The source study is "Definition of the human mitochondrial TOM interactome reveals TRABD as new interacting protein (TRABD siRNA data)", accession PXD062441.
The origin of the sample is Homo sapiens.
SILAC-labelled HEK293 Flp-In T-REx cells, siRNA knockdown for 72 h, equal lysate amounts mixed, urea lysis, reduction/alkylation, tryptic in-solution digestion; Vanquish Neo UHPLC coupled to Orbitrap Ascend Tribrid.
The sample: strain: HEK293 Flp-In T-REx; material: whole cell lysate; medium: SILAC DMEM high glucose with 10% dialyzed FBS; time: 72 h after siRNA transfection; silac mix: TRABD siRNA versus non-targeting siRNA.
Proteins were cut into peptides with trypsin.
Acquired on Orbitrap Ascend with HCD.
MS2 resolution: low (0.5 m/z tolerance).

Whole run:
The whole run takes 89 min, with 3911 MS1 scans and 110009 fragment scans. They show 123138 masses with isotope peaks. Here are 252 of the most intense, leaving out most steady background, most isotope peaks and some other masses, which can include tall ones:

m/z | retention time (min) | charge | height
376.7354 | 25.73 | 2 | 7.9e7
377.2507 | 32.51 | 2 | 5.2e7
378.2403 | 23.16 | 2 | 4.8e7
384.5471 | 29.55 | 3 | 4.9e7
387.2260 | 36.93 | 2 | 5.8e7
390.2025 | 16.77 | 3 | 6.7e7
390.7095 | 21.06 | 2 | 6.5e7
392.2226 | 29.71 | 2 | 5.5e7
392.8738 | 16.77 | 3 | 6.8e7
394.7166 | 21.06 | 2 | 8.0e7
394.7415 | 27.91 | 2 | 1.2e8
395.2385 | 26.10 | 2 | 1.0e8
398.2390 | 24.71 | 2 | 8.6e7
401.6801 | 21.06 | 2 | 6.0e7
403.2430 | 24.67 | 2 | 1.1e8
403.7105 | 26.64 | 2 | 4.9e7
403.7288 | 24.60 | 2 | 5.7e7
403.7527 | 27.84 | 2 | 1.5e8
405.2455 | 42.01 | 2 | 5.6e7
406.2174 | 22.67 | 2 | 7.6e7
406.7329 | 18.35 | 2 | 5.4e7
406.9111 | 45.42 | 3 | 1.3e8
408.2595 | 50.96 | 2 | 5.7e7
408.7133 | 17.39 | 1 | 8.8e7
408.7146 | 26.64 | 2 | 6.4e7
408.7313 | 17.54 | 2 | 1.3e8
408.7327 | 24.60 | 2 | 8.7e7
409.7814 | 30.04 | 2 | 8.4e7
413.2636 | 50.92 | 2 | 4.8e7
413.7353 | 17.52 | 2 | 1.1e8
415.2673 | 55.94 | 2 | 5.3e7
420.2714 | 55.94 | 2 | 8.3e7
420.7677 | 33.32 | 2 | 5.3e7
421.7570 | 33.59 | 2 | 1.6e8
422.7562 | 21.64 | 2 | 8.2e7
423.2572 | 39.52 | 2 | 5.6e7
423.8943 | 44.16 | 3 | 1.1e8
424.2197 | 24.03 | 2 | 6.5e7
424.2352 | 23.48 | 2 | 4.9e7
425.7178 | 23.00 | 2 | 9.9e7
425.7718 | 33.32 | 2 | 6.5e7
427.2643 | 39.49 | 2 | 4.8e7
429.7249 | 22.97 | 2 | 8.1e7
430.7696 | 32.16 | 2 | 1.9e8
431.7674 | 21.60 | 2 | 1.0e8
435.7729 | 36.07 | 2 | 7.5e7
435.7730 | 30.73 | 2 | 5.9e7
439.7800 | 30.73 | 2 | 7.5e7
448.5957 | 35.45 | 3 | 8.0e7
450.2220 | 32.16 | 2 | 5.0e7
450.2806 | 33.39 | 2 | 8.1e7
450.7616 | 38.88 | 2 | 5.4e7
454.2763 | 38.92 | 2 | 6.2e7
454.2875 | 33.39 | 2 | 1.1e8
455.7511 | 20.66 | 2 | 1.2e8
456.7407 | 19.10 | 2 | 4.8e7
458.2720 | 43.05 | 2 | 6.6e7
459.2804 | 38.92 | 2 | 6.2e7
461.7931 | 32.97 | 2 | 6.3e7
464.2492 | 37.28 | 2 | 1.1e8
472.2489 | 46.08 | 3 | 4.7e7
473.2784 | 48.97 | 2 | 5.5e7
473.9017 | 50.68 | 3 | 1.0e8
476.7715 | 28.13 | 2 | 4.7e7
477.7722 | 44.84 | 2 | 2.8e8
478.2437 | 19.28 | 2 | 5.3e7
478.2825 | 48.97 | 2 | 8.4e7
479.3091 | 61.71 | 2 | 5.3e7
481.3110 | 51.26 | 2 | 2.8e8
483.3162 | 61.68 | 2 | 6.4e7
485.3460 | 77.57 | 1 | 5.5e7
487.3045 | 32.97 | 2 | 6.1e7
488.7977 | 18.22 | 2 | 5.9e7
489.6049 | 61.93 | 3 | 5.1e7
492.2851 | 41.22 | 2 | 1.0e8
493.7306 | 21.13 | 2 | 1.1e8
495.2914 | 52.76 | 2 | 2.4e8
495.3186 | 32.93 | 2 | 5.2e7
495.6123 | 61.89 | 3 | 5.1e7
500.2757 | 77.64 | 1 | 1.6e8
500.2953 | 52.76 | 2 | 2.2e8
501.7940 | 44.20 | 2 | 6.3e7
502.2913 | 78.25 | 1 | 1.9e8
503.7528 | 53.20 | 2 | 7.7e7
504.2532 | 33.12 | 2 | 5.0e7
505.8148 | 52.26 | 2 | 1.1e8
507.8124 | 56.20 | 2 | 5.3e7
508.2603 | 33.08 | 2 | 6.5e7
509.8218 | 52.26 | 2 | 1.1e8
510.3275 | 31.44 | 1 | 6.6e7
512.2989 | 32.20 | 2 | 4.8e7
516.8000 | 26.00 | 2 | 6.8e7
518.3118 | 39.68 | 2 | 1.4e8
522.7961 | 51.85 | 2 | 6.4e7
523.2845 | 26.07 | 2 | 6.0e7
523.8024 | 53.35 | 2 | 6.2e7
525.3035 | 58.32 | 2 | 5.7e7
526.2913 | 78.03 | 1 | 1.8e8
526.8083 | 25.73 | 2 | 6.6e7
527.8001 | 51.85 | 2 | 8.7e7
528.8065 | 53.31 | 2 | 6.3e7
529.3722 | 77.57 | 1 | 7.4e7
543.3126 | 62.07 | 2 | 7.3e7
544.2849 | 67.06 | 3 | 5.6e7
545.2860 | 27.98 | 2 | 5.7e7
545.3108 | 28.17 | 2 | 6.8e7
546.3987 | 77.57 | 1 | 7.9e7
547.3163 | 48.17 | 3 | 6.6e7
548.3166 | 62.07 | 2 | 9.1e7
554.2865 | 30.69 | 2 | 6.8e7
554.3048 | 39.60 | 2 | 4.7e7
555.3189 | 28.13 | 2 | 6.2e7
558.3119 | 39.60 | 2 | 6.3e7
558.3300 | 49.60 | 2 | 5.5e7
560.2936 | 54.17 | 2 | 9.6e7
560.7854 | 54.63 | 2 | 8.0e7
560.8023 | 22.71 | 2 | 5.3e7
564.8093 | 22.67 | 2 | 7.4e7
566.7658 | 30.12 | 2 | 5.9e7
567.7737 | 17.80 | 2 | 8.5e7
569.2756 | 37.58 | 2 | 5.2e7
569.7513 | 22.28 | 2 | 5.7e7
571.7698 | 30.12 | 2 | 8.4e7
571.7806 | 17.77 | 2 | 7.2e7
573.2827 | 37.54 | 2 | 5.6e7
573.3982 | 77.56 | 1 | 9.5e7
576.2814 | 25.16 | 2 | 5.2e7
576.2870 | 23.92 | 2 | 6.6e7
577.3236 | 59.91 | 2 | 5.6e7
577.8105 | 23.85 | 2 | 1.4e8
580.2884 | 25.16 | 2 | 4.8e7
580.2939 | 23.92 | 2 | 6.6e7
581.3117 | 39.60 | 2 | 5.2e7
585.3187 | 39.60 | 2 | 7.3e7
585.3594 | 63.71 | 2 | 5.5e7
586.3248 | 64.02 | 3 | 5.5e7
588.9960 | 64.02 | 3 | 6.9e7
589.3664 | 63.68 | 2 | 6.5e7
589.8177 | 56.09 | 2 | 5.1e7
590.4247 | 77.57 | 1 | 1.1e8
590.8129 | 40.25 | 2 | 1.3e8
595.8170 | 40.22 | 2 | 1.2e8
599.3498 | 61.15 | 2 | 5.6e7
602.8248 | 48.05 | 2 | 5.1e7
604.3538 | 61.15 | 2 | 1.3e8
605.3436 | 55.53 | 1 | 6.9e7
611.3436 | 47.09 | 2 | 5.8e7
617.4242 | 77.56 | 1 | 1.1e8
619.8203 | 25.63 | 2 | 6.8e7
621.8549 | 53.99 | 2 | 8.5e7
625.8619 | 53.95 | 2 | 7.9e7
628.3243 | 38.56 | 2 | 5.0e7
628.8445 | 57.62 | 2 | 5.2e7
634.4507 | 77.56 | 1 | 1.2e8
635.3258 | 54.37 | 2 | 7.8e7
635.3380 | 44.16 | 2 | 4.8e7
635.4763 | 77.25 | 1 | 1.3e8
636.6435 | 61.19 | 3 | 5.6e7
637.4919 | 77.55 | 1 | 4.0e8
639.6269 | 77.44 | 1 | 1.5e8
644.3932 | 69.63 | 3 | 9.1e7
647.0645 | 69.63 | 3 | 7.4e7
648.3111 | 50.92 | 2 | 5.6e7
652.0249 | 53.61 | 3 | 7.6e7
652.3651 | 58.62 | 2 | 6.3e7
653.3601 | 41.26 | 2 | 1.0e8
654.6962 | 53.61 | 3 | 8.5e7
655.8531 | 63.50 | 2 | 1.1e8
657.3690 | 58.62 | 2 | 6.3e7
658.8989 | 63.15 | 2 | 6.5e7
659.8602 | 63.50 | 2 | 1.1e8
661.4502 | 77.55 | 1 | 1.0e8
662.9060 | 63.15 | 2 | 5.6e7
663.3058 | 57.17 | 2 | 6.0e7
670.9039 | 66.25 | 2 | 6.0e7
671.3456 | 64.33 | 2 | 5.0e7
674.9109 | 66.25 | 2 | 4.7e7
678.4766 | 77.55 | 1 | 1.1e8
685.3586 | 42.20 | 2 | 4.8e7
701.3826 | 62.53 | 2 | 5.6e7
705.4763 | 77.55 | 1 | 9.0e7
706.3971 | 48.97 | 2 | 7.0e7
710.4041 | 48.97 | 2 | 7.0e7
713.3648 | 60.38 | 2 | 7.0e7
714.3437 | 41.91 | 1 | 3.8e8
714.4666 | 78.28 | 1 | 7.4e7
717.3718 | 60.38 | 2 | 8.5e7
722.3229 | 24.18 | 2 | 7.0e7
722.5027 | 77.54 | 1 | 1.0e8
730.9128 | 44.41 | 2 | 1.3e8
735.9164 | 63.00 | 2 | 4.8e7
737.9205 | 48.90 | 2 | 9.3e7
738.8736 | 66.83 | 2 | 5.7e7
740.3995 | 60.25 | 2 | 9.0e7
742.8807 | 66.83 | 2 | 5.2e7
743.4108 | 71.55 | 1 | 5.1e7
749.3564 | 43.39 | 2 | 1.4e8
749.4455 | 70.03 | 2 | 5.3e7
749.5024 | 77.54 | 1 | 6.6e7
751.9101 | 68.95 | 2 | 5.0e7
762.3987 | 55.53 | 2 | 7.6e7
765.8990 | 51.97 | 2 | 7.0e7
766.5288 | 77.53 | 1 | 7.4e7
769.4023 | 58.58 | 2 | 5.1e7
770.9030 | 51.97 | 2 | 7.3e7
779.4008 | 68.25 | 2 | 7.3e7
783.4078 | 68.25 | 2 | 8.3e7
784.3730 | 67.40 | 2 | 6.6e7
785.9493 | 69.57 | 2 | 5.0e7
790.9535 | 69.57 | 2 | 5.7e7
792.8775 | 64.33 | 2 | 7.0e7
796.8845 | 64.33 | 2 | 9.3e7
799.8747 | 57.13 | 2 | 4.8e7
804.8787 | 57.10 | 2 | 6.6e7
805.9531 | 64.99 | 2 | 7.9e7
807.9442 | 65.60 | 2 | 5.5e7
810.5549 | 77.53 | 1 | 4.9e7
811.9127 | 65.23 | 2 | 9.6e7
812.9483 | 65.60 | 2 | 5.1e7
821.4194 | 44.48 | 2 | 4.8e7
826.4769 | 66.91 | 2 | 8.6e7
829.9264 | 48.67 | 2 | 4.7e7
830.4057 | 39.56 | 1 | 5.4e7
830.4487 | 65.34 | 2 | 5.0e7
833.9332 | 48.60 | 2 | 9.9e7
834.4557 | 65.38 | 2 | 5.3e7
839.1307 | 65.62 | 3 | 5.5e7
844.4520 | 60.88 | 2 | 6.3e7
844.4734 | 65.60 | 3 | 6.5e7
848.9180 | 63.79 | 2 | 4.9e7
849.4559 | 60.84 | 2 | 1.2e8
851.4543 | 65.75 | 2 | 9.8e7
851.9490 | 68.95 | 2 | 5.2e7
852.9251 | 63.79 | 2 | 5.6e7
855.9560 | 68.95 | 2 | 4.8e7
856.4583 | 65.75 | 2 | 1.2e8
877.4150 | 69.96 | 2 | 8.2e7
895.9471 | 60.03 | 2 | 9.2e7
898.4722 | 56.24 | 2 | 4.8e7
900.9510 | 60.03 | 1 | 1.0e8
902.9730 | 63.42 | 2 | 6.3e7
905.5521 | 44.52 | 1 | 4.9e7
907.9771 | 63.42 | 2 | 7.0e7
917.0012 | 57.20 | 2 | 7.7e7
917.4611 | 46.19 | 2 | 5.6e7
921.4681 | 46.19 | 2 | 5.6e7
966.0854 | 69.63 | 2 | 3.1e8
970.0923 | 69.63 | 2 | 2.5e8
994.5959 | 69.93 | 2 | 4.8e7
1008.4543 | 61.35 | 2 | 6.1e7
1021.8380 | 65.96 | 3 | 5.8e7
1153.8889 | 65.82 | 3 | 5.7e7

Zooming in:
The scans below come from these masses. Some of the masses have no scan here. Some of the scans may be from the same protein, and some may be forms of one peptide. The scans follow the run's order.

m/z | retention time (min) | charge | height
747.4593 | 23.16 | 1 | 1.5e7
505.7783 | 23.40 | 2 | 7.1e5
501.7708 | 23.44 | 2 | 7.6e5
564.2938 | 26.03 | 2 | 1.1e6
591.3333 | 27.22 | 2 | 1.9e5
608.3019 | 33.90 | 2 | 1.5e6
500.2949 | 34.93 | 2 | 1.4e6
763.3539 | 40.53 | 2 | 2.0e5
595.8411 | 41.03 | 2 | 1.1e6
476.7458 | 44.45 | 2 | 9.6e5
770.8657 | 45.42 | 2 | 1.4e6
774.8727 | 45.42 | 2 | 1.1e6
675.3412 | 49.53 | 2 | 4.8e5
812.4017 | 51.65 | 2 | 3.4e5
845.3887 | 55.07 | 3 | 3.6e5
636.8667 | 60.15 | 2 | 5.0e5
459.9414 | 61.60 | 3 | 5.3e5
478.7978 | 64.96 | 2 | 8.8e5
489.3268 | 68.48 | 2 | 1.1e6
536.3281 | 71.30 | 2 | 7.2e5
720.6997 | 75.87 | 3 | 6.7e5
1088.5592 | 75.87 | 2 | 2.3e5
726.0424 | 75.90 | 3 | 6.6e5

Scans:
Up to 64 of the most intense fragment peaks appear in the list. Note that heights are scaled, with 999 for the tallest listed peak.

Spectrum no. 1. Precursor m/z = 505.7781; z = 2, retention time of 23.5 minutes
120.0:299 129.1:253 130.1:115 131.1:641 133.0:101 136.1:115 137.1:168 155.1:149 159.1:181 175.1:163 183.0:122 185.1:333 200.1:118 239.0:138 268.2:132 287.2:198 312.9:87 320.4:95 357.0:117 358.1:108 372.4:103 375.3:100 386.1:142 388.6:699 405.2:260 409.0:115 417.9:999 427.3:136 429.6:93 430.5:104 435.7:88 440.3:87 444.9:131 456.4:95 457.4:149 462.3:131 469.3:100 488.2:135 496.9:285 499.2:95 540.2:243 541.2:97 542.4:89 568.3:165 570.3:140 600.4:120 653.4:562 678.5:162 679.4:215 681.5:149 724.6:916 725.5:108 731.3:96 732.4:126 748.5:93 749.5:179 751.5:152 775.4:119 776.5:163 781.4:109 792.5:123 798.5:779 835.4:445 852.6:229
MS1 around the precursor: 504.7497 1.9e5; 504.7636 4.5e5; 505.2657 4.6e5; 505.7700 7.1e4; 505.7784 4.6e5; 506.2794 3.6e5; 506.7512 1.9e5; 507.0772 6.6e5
Sequence: SAQAFTHLK(+8)
Confidence in the match: 0.99
Matched peaks: {"120.0": "imm. F", "131.1": "a2", "137.1": "y1-H2O", "155.1": "y1", "159.1": "b2", "268.2": "y2", "287.2": "b3", "405.2": "y3", "417.9": "y7-H2O²⁺", "462.3": "y8²⁺", "488.2": "b5-NH3", "496.9": "parent-H2O²⁺", "653.4": "y5", "724.6": "y6", "725.5": "y6 iso1", "835.4": "y7-NH3", "852.6": "y7"}

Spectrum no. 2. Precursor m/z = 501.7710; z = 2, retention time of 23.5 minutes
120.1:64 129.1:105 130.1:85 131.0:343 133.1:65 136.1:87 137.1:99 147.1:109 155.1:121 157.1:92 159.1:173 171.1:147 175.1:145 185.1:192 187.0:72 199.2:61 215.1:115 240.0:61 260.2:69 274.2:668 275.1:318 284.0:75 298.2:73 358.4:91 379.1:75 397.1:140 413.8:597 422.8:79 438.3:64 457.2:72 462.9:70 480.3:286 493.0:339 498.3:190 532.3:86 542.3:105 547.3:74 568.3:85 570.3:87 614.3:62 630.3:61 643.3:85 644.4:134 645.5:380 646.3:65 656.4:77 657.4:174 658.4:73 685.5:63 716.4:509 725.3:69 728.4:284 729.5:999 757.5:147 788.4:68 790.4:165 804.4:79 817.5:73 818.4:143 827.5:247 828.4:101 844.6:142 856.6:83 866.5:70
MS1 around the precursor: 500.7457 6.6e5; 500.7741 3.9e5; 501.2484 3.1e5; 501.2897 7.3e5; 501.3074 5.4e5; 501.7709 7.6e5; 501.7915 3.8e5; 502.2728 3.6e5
Against scan 1, the neutral mass is about 8.01 Da lighter. Recurring here: scan 1's b2. Moved by the same mass: that scan's y1 to 147.1, y2 to 260.2, y3 to 397.1, y5 to 645.5, y6 to 716.4.
Sequence: SAQAFTHLK
Confidence in the match: 0.99
Matched peaks: {"120.1": "imm. F", "129.1": "y1-H2O", "131.0": "a2", "147.1": "y1", "159.1": "b2", "260.2": "y2", "358.4": "b4", "397.1": "y3", "422.8": "y7²⁺", "480.3": "y4-H2O", "493.0": "parent-H2O²⁺", "498.3": "y4", "645.5": "y5", "716.4": "y6", "725.3": "b7-H2O", "827.5": "y7-NH3", "828.4": "y7-NH3 iso1", "844.6": "y7", "856.6": "b8"}

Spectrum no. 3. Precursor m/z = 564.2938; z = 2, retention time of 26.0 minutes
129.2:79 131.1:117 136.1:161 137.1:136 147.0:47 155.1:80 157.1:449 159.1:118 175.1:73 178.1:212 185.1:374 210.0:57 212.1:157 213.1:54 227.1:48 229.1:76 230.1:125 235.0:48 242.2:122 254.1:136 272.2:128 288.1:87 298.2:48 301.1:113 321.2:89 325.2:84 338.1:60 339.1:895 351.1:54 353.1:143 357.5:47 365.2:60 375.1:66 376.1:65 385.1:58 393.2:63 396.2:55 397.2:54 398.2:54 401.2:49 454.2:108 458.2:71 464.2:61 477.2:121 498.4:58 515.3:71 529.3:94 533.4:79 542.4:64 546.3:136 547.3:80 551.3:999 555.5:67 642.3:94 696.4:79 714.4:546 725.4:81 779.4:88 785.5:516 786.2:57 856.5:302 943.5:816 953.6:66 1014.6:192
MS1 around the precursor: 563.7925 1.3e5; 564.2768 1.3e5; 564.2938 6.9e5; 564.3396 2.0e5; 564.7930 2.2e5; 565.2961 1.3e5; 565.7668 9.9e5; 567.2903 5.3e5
Sequence: LASAAYPDPSK(+8)
Confidence in the match: 0.99
Matched peaks: {"136.1": "imm. Y", "155.1": "y1", "157.1": "a2", "185.1": "b2", "242.2": "y2", "254.1": "b3-H2O", "272.2": "b3", "321.2": "y3-H2O", "325.2": "b4-H2O", "339.1": "y3", "393.2": "y7²⁺", "396.2": "b5-H2O", "454.2": "y4", "533.4": "y5-H2O", "551.3": "y5", "555.5": "parent-H2O²⁺", "696.4": "y6-H2O", "714.4": "y6", "785.5": "y7", "856.5": "y8", "943.5": "y9", "1014.6": "y10"}

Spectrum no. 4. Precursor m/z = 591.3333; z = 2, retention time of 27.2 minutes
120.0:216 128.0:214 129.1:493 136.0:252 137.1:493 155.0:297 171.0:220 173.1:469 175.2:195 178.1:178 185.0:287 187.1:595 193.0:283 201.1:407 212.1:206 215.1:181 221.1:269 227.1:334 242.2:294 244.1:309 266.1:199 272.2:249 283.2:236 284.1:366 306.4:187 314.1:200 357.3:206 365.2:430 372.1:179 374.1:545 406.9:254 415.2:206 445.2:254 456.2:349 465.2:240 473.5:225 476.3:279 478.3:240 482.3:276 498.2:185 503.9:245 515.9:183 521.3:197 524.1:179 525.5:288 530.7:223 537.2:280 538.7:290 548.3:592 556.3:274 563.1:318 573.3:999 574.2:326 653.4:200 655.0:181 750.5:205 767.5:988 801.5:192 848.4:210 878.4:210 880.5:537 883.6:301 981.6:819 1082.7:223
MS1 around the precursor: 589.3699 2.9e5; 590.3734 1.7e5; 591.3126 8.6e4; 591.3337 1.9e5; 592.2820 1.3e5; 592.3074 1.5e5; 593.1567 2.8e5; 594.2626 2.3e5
Sequence: VTTINQEIQK(+8)
Confidence in the match: 0.99
Matched peaks: {"137.1": "y1-H2O", "155.0": "y1", "173.1": "a2", "201.1": "b2", "266.1": "y2-NH3", "283.2": "y2", "284.1": "b3-H2O", "415.2": "b4", "525.5": "y4", "653.4": "y5", "750.5": "y6-NH3", "767.5": "y6", "880.5": "y7", "981.6": "y8", "1082.7": "y9"}

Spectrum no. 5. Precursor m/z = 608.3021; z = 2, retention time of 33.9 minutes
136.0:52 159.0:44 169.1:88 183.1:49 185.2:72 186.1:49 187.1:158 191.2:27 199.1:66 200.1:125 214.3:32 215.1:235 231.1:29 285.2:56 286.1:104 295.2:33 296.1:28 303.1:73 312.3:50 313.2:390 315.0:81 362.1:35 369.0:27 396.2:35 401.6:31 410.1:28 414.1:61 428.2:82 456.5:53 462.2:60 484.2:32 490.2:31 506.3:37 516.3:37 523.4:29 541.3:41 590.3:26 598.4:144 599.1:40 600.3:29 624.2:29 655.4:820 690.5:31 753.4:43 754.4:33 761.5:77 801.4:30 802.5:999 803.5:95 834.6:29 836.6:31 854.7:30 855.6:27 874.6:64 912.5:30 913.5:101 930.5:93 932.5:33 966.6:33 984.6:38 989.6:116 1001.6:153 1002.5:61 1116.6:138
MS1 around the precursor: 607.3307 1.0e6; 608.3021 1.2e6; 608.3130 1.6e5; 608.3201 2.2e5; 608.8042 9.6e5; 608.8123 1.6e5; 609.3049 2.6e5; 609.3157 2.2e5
Sequence: VDAQFGGIDQR(+10)
Confidence in the match: 0.99
Matched peaks: {"185.2": "y1", "187.1": "a2", "215.1": "b2", "286.1": "b3", "295.2": "y2-H2O", "313.2": "y2", "396.2": "b4-H2O", "414.1": "b4", "428.2": "y3", "523.4": "y4-H2O", "541.3": "y4", "590.3": "a6", "598.4": "y5", "655.4": "y6", "802.5": "y7", "803.5": "y7 iso1", "912.5": "y8-H2O", "913.5": "y8-NH3", "930.5": "y8", "1001.6": "y9", "1002.5": "y9 iso1", "1116.6": "y10"}

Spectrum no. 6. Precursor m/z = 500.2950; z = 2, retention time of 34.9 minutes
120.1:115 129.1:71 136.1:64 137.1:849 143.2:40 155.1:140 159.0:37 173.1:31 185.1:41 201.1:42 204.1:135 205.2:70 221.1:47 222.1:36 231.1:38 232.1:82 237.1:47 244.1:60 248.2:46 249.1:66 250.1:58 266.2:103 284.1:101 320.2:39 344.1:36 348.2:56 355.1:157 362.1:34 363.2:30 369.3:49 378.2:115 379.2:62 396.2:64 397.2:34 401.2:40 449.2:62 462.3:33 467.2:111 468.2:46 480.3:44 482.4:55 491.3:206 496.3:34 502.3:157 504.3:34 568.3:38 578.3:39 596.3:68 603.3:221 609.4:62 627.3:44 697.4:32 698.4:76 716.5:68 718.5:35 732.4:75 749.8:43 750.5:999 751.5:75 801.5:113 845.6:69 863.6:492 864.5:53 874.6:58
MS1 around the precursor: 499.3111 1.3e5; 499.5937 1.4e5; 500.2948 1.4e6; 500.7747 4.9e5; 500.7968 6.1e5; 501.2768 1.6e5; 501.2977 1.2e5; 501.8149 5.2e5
Sequence: K(+8)IFTFAEK(+8)
Confidence in the match: 0.99
Matched peaks: {"120.1": "imm. F", "137.1": "y1-H2O", "155.1": "y1", "232.1": "b2-H2O", "266.2": "y2-H2O", "284.1": "y2", "355.1": "y3", "369.3": "a3", "480.3": "b4-H2O", "491.3": "parent-H2O²⁺", "502.3": "y4", "603.3": "y5", "627.3": "b5-H2O", "698.4": "b6-H2O", "716.5": "b6", "732.4": "y6-H2O", "750.5": "y6", "751.5": "y6 iso1", "863.6": "y7", "864.5": "y7 iso1"}

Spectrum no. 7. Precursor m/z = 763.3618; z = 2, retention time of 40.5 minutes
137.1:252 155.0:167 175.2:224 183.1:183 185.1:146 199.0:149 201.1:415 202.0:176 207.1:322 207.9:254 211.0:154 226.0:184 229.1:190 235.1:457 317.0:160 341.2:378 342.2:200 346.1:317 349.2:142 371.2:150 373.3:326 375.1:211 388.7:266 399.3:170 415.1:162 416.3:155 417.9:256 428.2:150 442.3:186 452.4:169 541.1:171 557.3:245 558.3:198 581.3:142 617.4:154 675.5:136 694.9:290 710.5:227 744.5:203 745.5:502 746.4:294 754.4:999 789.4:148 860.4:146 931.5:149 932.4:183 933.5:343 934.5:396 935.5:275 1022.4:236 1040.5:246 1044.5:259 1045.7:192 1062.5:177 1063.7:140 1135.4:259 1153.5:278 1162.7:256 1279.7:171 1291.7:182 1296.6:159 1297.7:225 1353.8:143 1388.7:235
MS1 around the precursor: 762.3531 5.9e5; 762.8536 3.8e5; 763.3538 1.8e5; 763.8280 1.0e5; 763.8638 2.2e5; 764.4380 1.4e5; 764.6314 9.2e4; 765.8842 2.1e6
Sequence: HPESNTAGMDIFAK(+8)
Confidence in the match: 0.99
Matched peaks: {"137.1": "y1-H2O", "155.0": "y1", "207.1": "a2", "235.1": "b2", "346.1": "b3-H2O", "373.3": "y3", "694.9": "y13²⁺", "754.4": "parent-H2O²⁺", "789.4": "y7", "860.4": "y8", "1022.4": "b10-H2O", "1040.5": "b10", "1153.5": "b11", "1162.7": "y11", "1291.7": "y12", "1388.7": "y13"}

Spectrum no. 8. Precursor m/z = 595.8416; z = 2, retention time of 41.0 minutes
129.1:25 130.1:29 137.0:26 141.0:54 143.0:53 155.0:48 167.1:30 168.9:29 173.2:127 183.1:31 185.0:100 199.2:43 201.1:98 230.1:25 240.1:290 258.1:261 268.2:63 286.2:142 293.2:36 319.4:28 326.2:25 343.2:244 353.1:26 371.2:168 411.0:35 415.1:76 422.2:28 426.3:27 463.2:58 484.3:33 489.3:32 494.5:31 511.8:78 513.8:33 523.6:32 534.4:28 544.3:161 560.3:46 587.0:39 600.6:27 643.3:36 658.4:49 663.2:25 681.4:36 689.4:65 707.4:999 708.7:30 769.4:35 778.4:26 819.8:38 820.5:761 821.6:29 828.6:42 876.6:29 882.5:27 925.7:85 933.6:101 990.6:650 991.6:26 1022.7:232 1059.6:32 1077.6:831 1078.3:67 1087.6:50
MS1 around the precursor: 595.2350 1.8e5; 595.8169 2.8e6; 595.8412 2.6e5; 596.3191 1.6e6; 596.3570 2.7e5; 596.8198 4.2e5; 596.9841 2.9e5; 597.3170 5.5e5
Sequence: LSVAIAFVGDAK
Confidence in the match: 0.90
Matched peaks: {"129.1": "y1-H2O", "130.1": "y1-NH3", "173.2": "a2", "183.1": "b2-H2O", "201.1": "b2", "343.2": "a4", "371.2": "b4", "484.3": "b5", "489.3": "y5", "587.0": "parent-H2O²⁺", "689.4": "y7-H2O", "707.4": "y7", "820.5": "y8", "821.6": "y8 iso1", "990.6": "y10", "991.6": "y10 iso1", "1059.6": "y11-H2O", "1077.6": "y11"}

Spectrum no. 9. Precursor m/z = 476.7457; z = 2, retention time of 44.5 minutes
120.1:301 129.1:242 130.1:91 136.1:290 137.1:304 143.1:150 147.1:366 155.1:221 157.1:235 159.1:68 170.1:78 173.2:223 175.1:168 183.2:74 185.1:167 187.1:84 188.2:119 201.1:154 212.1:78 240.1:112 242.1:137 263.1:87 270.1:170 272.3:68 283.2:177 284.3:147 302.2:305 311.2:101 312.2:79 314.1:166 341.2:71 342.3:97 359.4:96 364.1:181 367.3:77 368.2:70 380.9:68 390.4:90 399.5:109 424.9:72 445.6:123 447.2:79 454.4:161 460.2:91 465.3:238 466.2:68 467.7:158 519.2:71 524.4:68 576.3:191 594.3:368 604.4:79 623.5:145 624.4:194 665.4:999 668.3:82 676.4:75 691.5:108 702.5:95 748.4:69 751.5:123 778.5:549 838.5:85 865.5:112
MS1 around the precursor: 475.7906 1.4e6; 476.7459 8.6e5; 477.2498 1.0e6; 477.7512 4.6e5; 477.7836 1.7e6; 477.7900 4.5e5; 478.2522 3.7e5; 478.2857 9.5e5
Sequence: SSLAEYFK(+8)
Confidence in the match: 0.99
Matched peaks: {"120.1": "imm. F", "136.1": "imm. Y", "137.1": "y1-H2O", "147.1": "a2", "155.1": "y1", "157.1": "b2-H2O", "175.1": "b2", "270.1": "b3-H2O", "302.2": "y2", "341.2": "b4-H2O", "380.9": "y6-H2O²⁺", "447.2": "y3-H2O", "465.3": "y3", "466.2": "y3 iso1", "467.7": "parent-H2O²⁺", "576.3": "y4-H2O", "594.3": "y4", "665.4": "y5", "778.5": "y6", "865.5": "y7"}

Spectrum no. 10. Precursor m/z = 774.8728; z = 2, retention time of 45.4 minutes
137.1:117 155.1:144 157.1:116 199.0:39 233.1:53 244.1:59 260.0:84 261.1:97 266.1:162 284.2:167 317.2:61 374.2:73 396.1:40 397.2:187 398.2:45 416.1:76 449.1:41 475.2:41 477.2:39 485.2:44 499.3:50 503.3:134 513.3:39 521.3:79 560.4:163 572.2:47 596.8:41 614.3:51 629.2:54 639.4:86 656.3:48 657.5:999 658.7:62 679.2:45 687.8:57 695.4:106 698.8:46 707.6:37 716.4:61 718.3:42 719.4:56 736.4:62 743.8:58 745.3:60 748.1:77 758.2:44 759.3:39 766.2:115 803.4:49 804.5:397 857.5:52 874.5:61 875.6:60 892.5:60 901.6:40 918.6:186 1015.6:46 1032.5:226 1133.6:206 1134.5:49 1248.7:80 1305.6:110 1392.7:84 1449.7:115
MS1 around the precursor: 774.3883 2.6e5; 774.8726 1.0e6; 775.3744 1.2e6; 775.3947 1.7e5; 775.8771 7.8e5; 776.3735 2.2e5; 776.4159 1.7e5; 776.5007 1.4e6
Sequence: VGSGDTNNFPYLEK(+8)
Confidence in the match: 0.99
Matched peaks: {"137.1": "y1-H2O", "155.1": "y1", "157.1": "b2", "244.1": "b3", "266.1": "y2-H2O", "284.2": "y2", "397.2": "y3", "416.1": "b5", "499.3": "b6-H2O", "560.4": "y4", "614.3": "b7-NH3", "639.4": "y5-H2O", "657.5": "y5", "745.3": "b8", "766.2": "parent-H2O²⁺", "804.5": "y6", "874.5": "b9-H2O", "892.5": "b9", "901.6": "y7-NH3", "918.6": "y7", "1015.6": "y8-NH3", "1032.5": "y8", "1133.6": "y9", "1305.6": "y11", "1392.7": "y12", "1449.7": "y13"}

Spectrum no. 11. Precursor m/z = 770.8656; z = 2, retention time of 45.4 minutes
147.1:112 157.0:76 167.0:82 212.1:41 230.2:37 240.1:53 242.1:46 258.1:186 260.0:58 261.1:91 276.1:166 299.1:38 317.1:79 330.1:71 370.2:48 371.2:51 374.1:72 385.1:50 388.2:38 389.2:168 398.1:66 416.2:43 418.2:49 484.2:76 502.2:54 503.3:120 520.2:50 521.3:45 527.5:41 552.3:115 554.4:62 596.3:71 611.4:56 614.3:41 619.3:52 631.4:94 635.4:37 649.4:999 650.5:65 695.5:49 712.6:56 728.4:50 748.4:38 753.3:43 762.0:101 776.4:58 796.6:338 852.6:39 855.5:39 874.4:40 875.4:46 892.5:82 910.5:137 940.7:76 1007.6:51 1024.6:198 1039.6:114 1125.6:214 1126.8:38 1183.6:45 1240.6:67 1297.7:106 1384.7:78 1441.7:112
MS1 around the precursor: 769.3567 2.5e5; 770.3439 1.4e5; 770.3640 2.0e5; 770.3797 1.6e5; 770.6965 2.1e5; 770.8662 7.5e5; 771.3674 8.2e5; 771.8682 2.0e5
Compared with scan 10, the neutral mass is about 8.01 Da lighter. The peaks in common include scan 10's b2 and b5. Shifted by that mass: that scan's y1 to 147.1, y2 to 276.1, y3 to 389.2, y4 to 552.3, y5 to 649.4.
Sequence: VGSGDTNNFPYLEK
Confidence in the match: 0.99
Matched peaks: {"147.1": "y1", "157.0": "b2", "258.1": "y2-H2O", "276.1": "y2", "371.2": "y3-H2O", "388.2": "a5", "389.2": "y3", "416.2": "b5", "552.3": "y4", "614.3": "b7-NH3", "631.4": "b7 or y5-H2O", "649.4": "y5", "650.5": "y5 iso1", "728.4": "b8-NH3", "762.0": "parent-H2O²⁺", "796.6": "y6", "874.4": "b9-H2O", "875.4": "b9-NH3", "892.5": "b9 or y7-H2O", "910.5": "y7", "1007.6": "y8-NH3", "1024.6": "y8", "1125.6": "y9", "1126.8": "y9 iso1", "1240.6": "y10", "1297.7": "y11", "1384.7": "y12", "1441.7": "y13"}

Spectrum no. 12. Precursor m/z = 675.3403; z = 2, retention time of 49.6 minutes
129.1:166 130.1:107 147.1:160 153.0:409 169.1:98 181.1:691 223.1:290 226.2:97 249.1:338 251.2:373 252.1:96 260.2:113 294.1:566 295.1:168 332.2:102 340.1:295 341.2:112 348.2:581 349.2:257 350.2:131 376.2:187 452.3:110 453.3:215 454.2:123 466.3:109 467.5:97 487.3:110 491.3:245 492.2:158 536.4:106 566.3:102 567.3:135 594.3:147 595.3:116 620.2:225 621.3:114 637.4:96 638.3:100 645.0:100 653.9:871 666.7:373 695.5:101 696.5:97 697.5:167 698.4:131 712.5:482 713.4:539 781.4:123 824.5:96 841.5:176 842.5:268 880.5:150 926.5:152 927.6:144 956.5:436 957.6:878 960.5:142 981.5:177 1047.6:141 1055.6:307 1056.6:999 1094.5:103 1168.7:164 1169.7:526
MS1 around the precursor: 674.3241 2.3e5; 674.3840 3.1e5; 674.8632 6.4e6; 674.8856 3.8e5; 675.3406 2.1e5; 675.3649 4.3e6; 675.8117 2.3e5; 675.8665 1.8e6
Sequence: VGVLTVSDSC(cam)FR(+10)
Confidence in the match: 0.75
Matched peaks: {"129.1": "a2", "332.2": "y2", "452.3": "b5-H2O", "491.3": "y8²⁺", "638.3": "b7-H2O", "666.7": "parent-H2O²⁺", "781.4": "y6", "880.5": "y7", "981.5": "y8", "1094.5": "y9"}

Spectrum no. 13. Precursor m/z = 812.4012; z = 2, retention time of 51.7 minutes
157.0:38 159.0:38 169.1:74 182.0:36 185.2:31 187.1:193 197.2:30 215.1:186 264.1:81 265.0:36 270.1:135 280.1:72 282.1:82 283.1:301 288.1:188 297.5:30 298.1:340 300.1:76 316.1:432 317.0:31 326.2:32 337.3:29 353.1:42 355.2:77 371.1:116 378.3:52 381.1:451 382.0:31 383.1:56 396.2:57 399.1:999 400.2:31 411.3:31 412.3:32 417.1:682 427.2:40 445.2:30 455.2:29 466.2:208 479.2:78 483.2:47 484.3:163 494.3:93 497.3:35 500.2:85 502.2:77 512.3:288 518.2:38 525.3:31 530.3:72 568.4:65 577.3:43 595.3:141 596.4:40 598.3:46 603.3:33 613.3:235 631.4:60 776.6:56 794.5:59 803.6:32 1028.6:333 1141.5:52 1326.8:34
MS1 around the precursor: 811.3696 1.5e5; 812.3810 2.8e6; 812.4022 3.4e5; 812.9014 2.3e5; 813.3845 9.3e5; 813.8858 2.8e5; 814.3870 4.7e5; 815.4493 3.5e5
Sequence: APEGQLPAFNEDGLR(+10)
Confidence in the match: 0.95
Matched peaks: {"169.1": "b2", "185.2": "y1", "270.1": "a3", "298.1": "b3 or y2", "455.2": "a5", "466.2": "b5-NH3", "483.2": "b5", "568.4": "a6", "803.6": "parent-H2O²⁺", "1028.6": "y9", "1141.5": "y10"}

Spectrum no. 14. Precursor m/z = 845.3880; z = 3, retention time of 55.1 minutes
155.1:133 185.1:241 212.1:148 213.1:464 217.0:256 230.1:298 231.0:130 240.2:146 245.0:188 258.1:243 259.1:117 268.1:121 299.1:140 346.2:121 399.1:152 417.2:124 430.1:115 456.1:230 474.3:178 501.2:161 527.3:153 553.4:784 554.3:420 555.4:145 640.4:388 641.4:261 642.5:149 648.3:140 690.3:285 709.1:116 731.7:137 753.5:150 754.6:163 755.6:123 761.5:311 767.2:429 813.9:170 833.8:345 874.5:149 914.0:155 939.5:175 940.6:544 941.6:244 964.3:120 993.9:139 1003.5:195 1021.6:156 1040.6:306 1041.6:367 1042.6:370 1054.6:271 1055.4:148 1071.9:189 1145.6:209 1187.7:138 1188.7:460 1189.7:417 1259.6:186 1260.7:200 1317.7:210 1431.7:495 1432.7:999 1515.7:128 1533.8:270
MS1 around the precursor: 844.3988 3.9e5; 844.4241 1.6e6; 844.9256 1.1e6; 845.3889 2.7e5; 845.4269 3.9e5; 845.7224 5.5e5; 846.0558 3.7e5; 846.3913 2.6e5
Sequence: DEFTNTC(cam)PSDK(+8)EVEIAYSDVAK(+8)
Confidence in the match: 0.99
Matched peaks: {"155.1": "y1", "217.0": "a2", "245.0": "b2", "527.3": "y5", "690.3": "y6", "761.5": "y7", "833.8": "y15²⁺", "874.5": "y8", "914.0": "y16²⁺ or b16-H2O²⁺", "1003.5": "y9", "1021.6": "y18²⁺", "1071.9": "y19²⁺", "1145.6": "y20²⁺", "1432.7": "b12"}

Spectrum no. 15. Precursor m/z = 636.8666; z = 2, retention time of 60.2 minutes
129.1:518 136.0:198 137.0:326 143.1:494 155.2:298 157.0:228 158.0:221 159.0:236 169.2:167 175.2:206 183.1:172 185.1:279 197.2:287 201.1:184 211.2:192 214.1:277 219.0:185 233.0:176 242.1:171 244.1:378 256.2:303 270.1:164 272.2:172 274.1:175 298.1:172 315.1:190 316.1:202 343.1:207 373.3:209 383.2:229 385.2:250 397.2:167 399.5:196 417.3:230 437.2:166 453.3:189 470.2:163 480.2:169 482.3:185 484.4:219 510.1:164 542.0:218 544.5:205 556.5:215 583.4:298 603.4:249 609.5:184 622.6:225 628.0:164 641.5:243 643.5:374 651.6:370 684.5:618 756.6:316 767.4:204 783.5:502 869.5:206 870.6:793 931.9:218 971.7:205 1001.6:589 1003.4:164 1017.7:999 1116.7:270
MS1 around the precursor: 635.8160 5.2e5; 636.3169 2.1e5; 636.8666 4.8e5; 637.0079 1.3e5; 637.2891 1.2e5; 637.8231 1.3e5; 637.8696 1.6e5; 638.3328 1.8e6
Sequence: GVVFSVTTVDLK(+8)
Confidence in the match: 0.99
Matched peaks: {"129.1": "a2", "155.2": "y1", "256.2": "b3", "383.2": "y3", "482.3": "y4", "583.4": "y5", "628.0": "parent-H2O²⁺", "684.5": "y6", "783.5": "y7", "870.6": "y8", "1017.7": "y9", "1116.7": "y10"}

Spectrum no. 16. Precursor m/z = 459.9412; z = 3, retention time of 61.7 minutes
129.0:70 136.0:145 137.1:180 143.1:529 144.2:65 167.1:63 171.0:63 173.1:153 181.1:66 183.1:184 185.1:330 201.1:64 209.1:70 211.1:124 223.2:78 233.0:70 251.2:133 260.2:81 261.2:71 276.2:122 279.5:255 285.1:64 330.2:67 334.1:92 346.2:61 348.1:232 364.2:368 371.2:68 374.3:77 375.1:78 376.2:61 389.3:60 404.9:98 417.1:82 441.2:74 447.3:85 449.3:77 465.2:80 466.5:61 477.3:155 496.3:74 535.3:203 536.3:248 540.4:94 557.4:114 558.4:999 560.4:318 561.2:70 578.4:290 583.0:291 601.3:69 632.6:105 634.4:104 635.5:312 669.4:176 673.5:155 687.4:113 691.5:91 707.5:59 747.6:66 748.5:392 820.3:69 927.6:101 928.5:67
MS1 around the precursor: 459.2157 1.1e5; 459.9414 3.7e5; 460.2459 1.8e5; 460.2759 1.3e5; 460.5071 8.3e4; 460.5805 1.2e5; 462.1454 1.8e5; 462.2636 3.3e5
Sequence: LIHITIEPLYR(+10)
Confidence in the match: 0.99
Matched peaks: {"136.0": "imm. Y", "167.1": "y1-H2O", "183.1": "b3²⁺", "185.1": "y1", "209.1": "b2-H2O", "330.2": "y2-H2O", "348.1": "y2", "364.2": "b3", "449.3": "a4", "477.3": "b4", "540.4": "y4-H2O", "558.4": "y4", "560.4": "b5-H2O", "561.2": "b5-H2O iso1", "578.4": "b5", "669.4": "y5-H2O", "673.5": "b6-H2O", "687.4": "y5", "691.5": "b6"}

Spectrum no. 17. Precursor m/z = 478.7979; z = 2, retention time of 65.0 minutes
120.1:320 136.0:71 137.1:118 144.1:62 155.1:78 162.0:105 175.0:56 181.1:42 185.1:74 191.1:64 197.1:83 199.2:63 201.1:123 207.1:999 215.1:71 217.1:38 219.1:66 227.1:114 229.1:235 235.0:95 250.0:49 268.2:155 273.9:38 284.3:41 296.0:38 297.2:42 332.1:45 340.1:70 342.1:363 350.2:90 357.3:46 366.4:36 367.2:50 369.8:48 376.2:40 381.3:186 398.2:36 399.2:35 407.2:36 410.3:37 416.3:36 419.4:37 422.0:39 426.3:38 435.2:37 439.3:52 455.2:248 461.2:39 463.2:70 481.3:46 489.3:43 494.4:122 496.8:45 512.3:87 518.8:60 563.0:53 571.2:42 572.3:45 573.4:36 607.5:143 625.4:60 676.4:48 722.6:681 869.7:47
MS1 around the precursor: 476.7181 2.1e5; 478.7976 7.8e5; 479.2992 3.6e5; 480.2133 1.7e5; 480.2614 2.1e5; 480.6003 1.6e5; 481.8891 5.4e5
Sequence: SFDLLILK(+8)
Confidence in the match: 0.99
Matched peaks: {"120.1": "imm. F", "137.1": "y1-H2O", "155.1": "y1", "207.1": "a2", "217.1": "b2-H2O", "235.0": "b2", "268.2": "y2", "332.1": "b3-H2O", "350.2": "b3", "381.3": "y3", "463.2": "b4", "494.4": "y4", "607.5": "y5", "722.6": "y6"}

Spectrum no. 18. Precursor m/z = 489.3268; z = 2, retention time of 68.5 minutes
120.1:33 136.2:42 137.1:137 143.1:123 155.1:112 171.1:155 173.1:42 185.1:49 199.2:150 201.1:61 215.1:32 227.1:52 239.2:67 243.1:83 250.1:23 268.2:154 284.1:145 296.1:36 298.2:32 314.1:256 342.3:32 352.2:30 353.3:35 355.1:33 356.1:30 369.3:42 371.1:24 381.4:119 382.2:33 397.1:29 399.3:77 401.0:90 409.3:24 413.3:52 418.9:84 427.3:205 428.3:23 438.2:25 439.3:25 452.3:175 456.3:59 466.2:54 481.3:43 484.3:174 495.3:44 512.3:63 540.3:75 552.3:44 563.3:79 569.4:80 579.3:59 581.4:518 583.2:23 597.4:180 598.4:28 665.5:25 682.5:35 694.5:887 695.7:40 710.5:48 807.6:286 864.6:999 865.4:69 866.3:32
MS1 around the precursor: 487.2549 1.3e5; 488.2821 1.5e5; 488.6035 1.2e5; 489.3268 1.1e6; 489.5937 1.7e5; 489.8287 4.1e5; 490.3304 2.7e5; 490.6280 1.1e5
Sequence: LGLLEALLK(+8)
Confidence in the match: 0.99
Matched peaks: {"137.1": "y1-H2O", "143.1": "a2", "155.1": "y1", "171.1": "b2", "250.1": "y2-H2O", "268.2": "y2", "284.1": "b3", "381.4": "y3", "382.2": "y3 iso1", "397.1": "b4", "452.3": "y4", "563.3": "y5-H2O", "569.4": "a6", "579.3": "b6-H2O", "581.4": "y5", "597.4": "b6", "598.4": "b6 iso1", "694.5": "y6", "695.7": "y6 iso1", "710.5": "b7", "807.6": "y7", "864.6": "y8"}

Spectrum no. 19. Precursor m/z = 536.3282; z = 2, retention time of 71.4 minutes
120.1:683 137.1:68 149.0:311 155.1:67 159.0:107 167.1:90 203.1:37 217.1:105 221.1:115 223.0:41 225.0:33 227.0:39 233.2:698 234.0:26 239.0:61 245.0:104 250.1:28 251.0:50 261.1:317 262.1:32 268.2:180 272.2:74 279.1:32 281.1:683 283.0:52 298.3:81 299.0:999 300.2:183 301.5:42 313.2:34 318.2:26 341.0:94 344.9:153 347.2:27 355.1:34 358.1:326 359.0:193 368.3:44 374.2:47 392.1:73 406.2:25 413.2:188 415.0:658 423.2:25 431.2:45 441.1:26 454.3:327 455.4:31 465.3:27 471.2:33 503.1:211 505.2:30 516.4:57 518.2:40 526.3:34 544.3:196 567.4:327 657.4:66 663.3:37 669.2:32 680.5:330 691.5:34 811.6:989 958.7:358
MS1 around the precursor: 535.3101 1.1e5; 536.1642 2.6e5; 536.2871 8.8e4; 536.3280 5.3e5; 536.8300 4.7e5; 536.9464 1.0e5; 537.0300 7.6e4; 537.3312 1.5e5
Sequence: LFMILWLK(+8)
Confidence in the match: 0.99
Matched peaks: {"120.1": "imm. F", "137.1": "y1-H2O", "155.1": "y1", "159.0": "imm. W", "233.2": "a2", "261.1": "b2", "268.2": "y2", "341.0": "y5²⁺", "374.2": "b3-H2O", "392.1": "b3", "454.3": "y3", "455.4": "y3 iso1", "505.2": "b4", "567.4": "y4", "680.5": "y5", "811.6": "y6", "958.7": "y7"}

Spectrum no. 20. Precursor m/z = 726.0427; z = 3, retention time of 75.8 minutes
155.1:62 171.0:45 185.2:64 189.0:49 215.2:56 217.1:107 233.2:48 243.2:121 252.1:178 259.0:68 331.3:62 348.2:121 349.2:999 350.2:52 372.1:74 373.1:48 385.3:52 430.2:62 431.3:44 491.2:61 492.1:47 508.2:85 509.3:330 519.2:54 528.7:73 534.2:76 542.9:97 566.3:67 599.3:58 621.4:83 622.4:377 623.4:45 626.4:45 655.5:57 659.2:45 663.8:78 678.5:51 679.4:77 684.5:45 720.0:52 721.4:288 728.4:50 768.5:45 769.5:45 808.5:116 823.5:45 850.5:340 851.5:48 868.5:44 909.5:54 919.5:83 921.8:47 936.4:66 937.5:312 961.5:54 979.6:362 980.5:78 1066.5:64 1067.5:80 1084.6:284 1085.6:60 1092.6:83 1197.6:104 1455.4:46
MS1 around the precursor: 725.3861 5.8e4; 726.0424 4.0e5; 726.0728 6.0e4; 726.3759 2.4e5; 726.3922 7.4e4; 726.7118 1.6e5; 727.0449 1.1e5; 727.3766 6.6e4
Sequence: TDVNK(+8)IEEFLEEVLC(cam)PPK(+8)
Confidence in the match: 0.99
Matched peaks: {"155.1": "y1", "189.0": "a2", "217.1": "b2", "252.1": "y2", "349.2": "y3", "350.2": "y3 iso1", "430.2": "b4", "491.2": "y4-H2O", "509.3": "y4", "542.9": "b9²⁺", "566.3": "b5", "599.3": "b10²⁺", "621.4": "y15³⁺", "622.4": "y5", "623.4": "y5 iso1", "663.8": "b11²⁺", "679.4": "b6", "721.4": "y6", "728.4": "b12²⁺", "808.5": "b7", "850.5": "y7", "851.5": "y7 iso1", "909.5": "a8", "919.5": "b8-H2O", "937.5": "b8", "961.5": "y8-H2O", "979.6": "y8", "1067.5": "b9-NH3", "1084.6": "b9", "1085.6": "b9 iso1", "1092.6": "y9", "1197.6": "b10"}

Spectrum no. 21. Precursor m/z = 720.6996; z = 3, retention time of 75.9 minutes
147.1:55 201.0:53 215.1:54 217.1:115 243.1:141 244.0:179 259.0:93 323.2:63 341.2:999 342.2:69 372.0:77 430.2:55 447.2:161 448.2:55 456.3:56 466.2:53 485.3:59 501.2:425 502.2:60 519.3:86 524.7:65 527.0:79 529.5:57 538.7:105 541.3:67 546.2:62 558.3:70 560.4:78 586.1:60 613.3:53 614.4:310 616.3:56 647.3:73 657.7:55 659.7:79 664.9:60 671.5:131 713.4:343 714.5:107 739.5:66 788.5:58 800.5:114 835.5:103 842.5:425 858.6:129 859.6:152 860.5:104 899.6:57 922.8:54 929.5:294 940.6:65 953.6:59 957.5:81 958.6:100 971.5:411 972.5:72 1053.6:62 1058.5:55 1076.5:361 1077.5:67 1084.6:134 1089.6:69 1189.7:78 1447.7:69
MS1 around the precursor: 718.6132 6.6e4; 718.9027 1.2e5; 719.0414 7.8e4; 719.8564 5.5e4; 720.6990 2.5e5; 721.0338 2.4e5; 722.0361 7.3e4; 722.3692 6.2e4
Sequence: TDVNKIEEFLEEVLC(cam)PPK
Confidence in the match: 0.99
Matched peaks: {"147.1": "y1", "217.1": "b2", "244.0": "y2", "323.2": "y3-H2O", "341.2": "y3", "430.2": "b4", "501.2": "y4", "502.2": "y4 iso1", "538.7": "b9²⁺", "541.3": "b5-NH3", "558.3": "b5", "614.4": "y5", "616.3": "y10²⁺", "671.5": "b6", "713.4": "y6", "714.5": "y6 iso1", "800.5": "b7", "842.5": "y7", "929.5": "b8", "971.5": "y8", "1058.5": "b9-H2O", "1076.5": "b9", "1077.5": "b9 iso1", "1084.6": "y9", "1189.7": "b10", "1447.7": "b12"}

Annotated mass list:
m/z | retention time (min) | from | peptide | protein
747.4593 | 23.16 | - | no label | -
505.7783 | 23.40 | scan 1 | SAQAFTHLK(+8) | NXF1
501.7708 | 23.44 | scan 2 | SAQAFTHLK | NXF1
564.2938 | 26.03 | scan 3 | LASAAYPDPSK(+8) | YARS1
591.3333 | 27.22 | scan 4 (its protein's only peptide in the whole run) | VTTINQEIQK(+8) | NUF2 (rests on one peptide)
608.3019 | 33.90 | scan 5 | VDAQFGGIDQR(+10) | YARS1
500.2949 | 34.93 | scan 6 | K(+8)IFTFAEK(+8) | YARS1
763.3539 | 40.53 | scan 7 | HPESNTAGMDIFAK(+8) | CLIC4
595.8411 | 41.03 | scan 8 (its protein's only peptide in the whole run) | LSVAIAFVGDAK | ABCA4 (rests on one peptide)
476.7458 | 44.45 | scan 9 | SSLAEYFK(+8) | NXF1
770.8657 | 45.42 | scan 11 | VGSGDTNNFPYLEK | NANS
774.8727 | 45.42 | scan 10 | VGSGDTNNFPYLEK(+8) | NANS
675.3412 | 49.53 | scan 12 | VGVLTVSDSC(cam)FR(+10) (uncertain) | GPHN, if the peptide is right
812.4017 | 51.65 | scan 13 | APEGQLPAFNEDGLR(+10) | GINS1
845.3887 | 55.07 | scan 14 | DEFTNTC(cam)PSDK(+8)EVEIAYSDVAK(+8) | CLIC4
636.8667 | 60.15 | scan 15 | GVVFSVTTVDLK(+8) | CLIC4
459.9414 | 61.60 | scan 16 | LIHITIEPLYR(+10) | THOC2
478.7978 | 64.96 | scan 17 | SFDLLILK(+8) | THOC2
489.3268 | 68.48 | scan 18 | LGLLEALLK(+8) | THOC2
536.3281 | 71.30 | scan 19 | LFMILWLK(+8) | CLIC4 (or a close relative)
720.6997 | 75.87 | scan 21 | TDVNKIEEFLEEVLC(cam)PPK | CLIC4
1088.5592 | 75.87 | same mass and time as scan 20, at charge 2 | TDVNK(+8)IEEFLEEVLC(cam)PPK(+8) | CLIC4
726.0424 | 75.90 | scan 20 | TDVNK(+8)IEEFLEEVLC(cam)PPK(+8) | CLIC4

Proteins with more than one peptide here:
- Scans 1, 2 and 9: 2 peptides of Nuclear RNA export factor 1 (NXF1, Q9UBU9). These scans cover residues 430-437 and 599-607 of its 619 residues.
- Scans 3, 5 and 6: 3 peptides of Tyrosine--tRNA ligase, cytoplasmic (YARS1, P54577). These scans cover residues 179-197 and 336-346 of its 528 residues.
- Scans 7, 14, 15, 19, 20 and 21: 5 peptides of Chloride intracellular channel protein 4 (CLIC4, Q9Y696). These scans cover residues 41-60, 86-103, 111-124 and 228-249 of its 253 residues. 1 of the peptides could also come from a close relative.
- Scans 16, 17 and 18: 3 peptides of THO complex subunit 2 (THOC2, Q8NI27). These scans cover residues 346-354, 386-396 and 673-680 of its 1593 residues.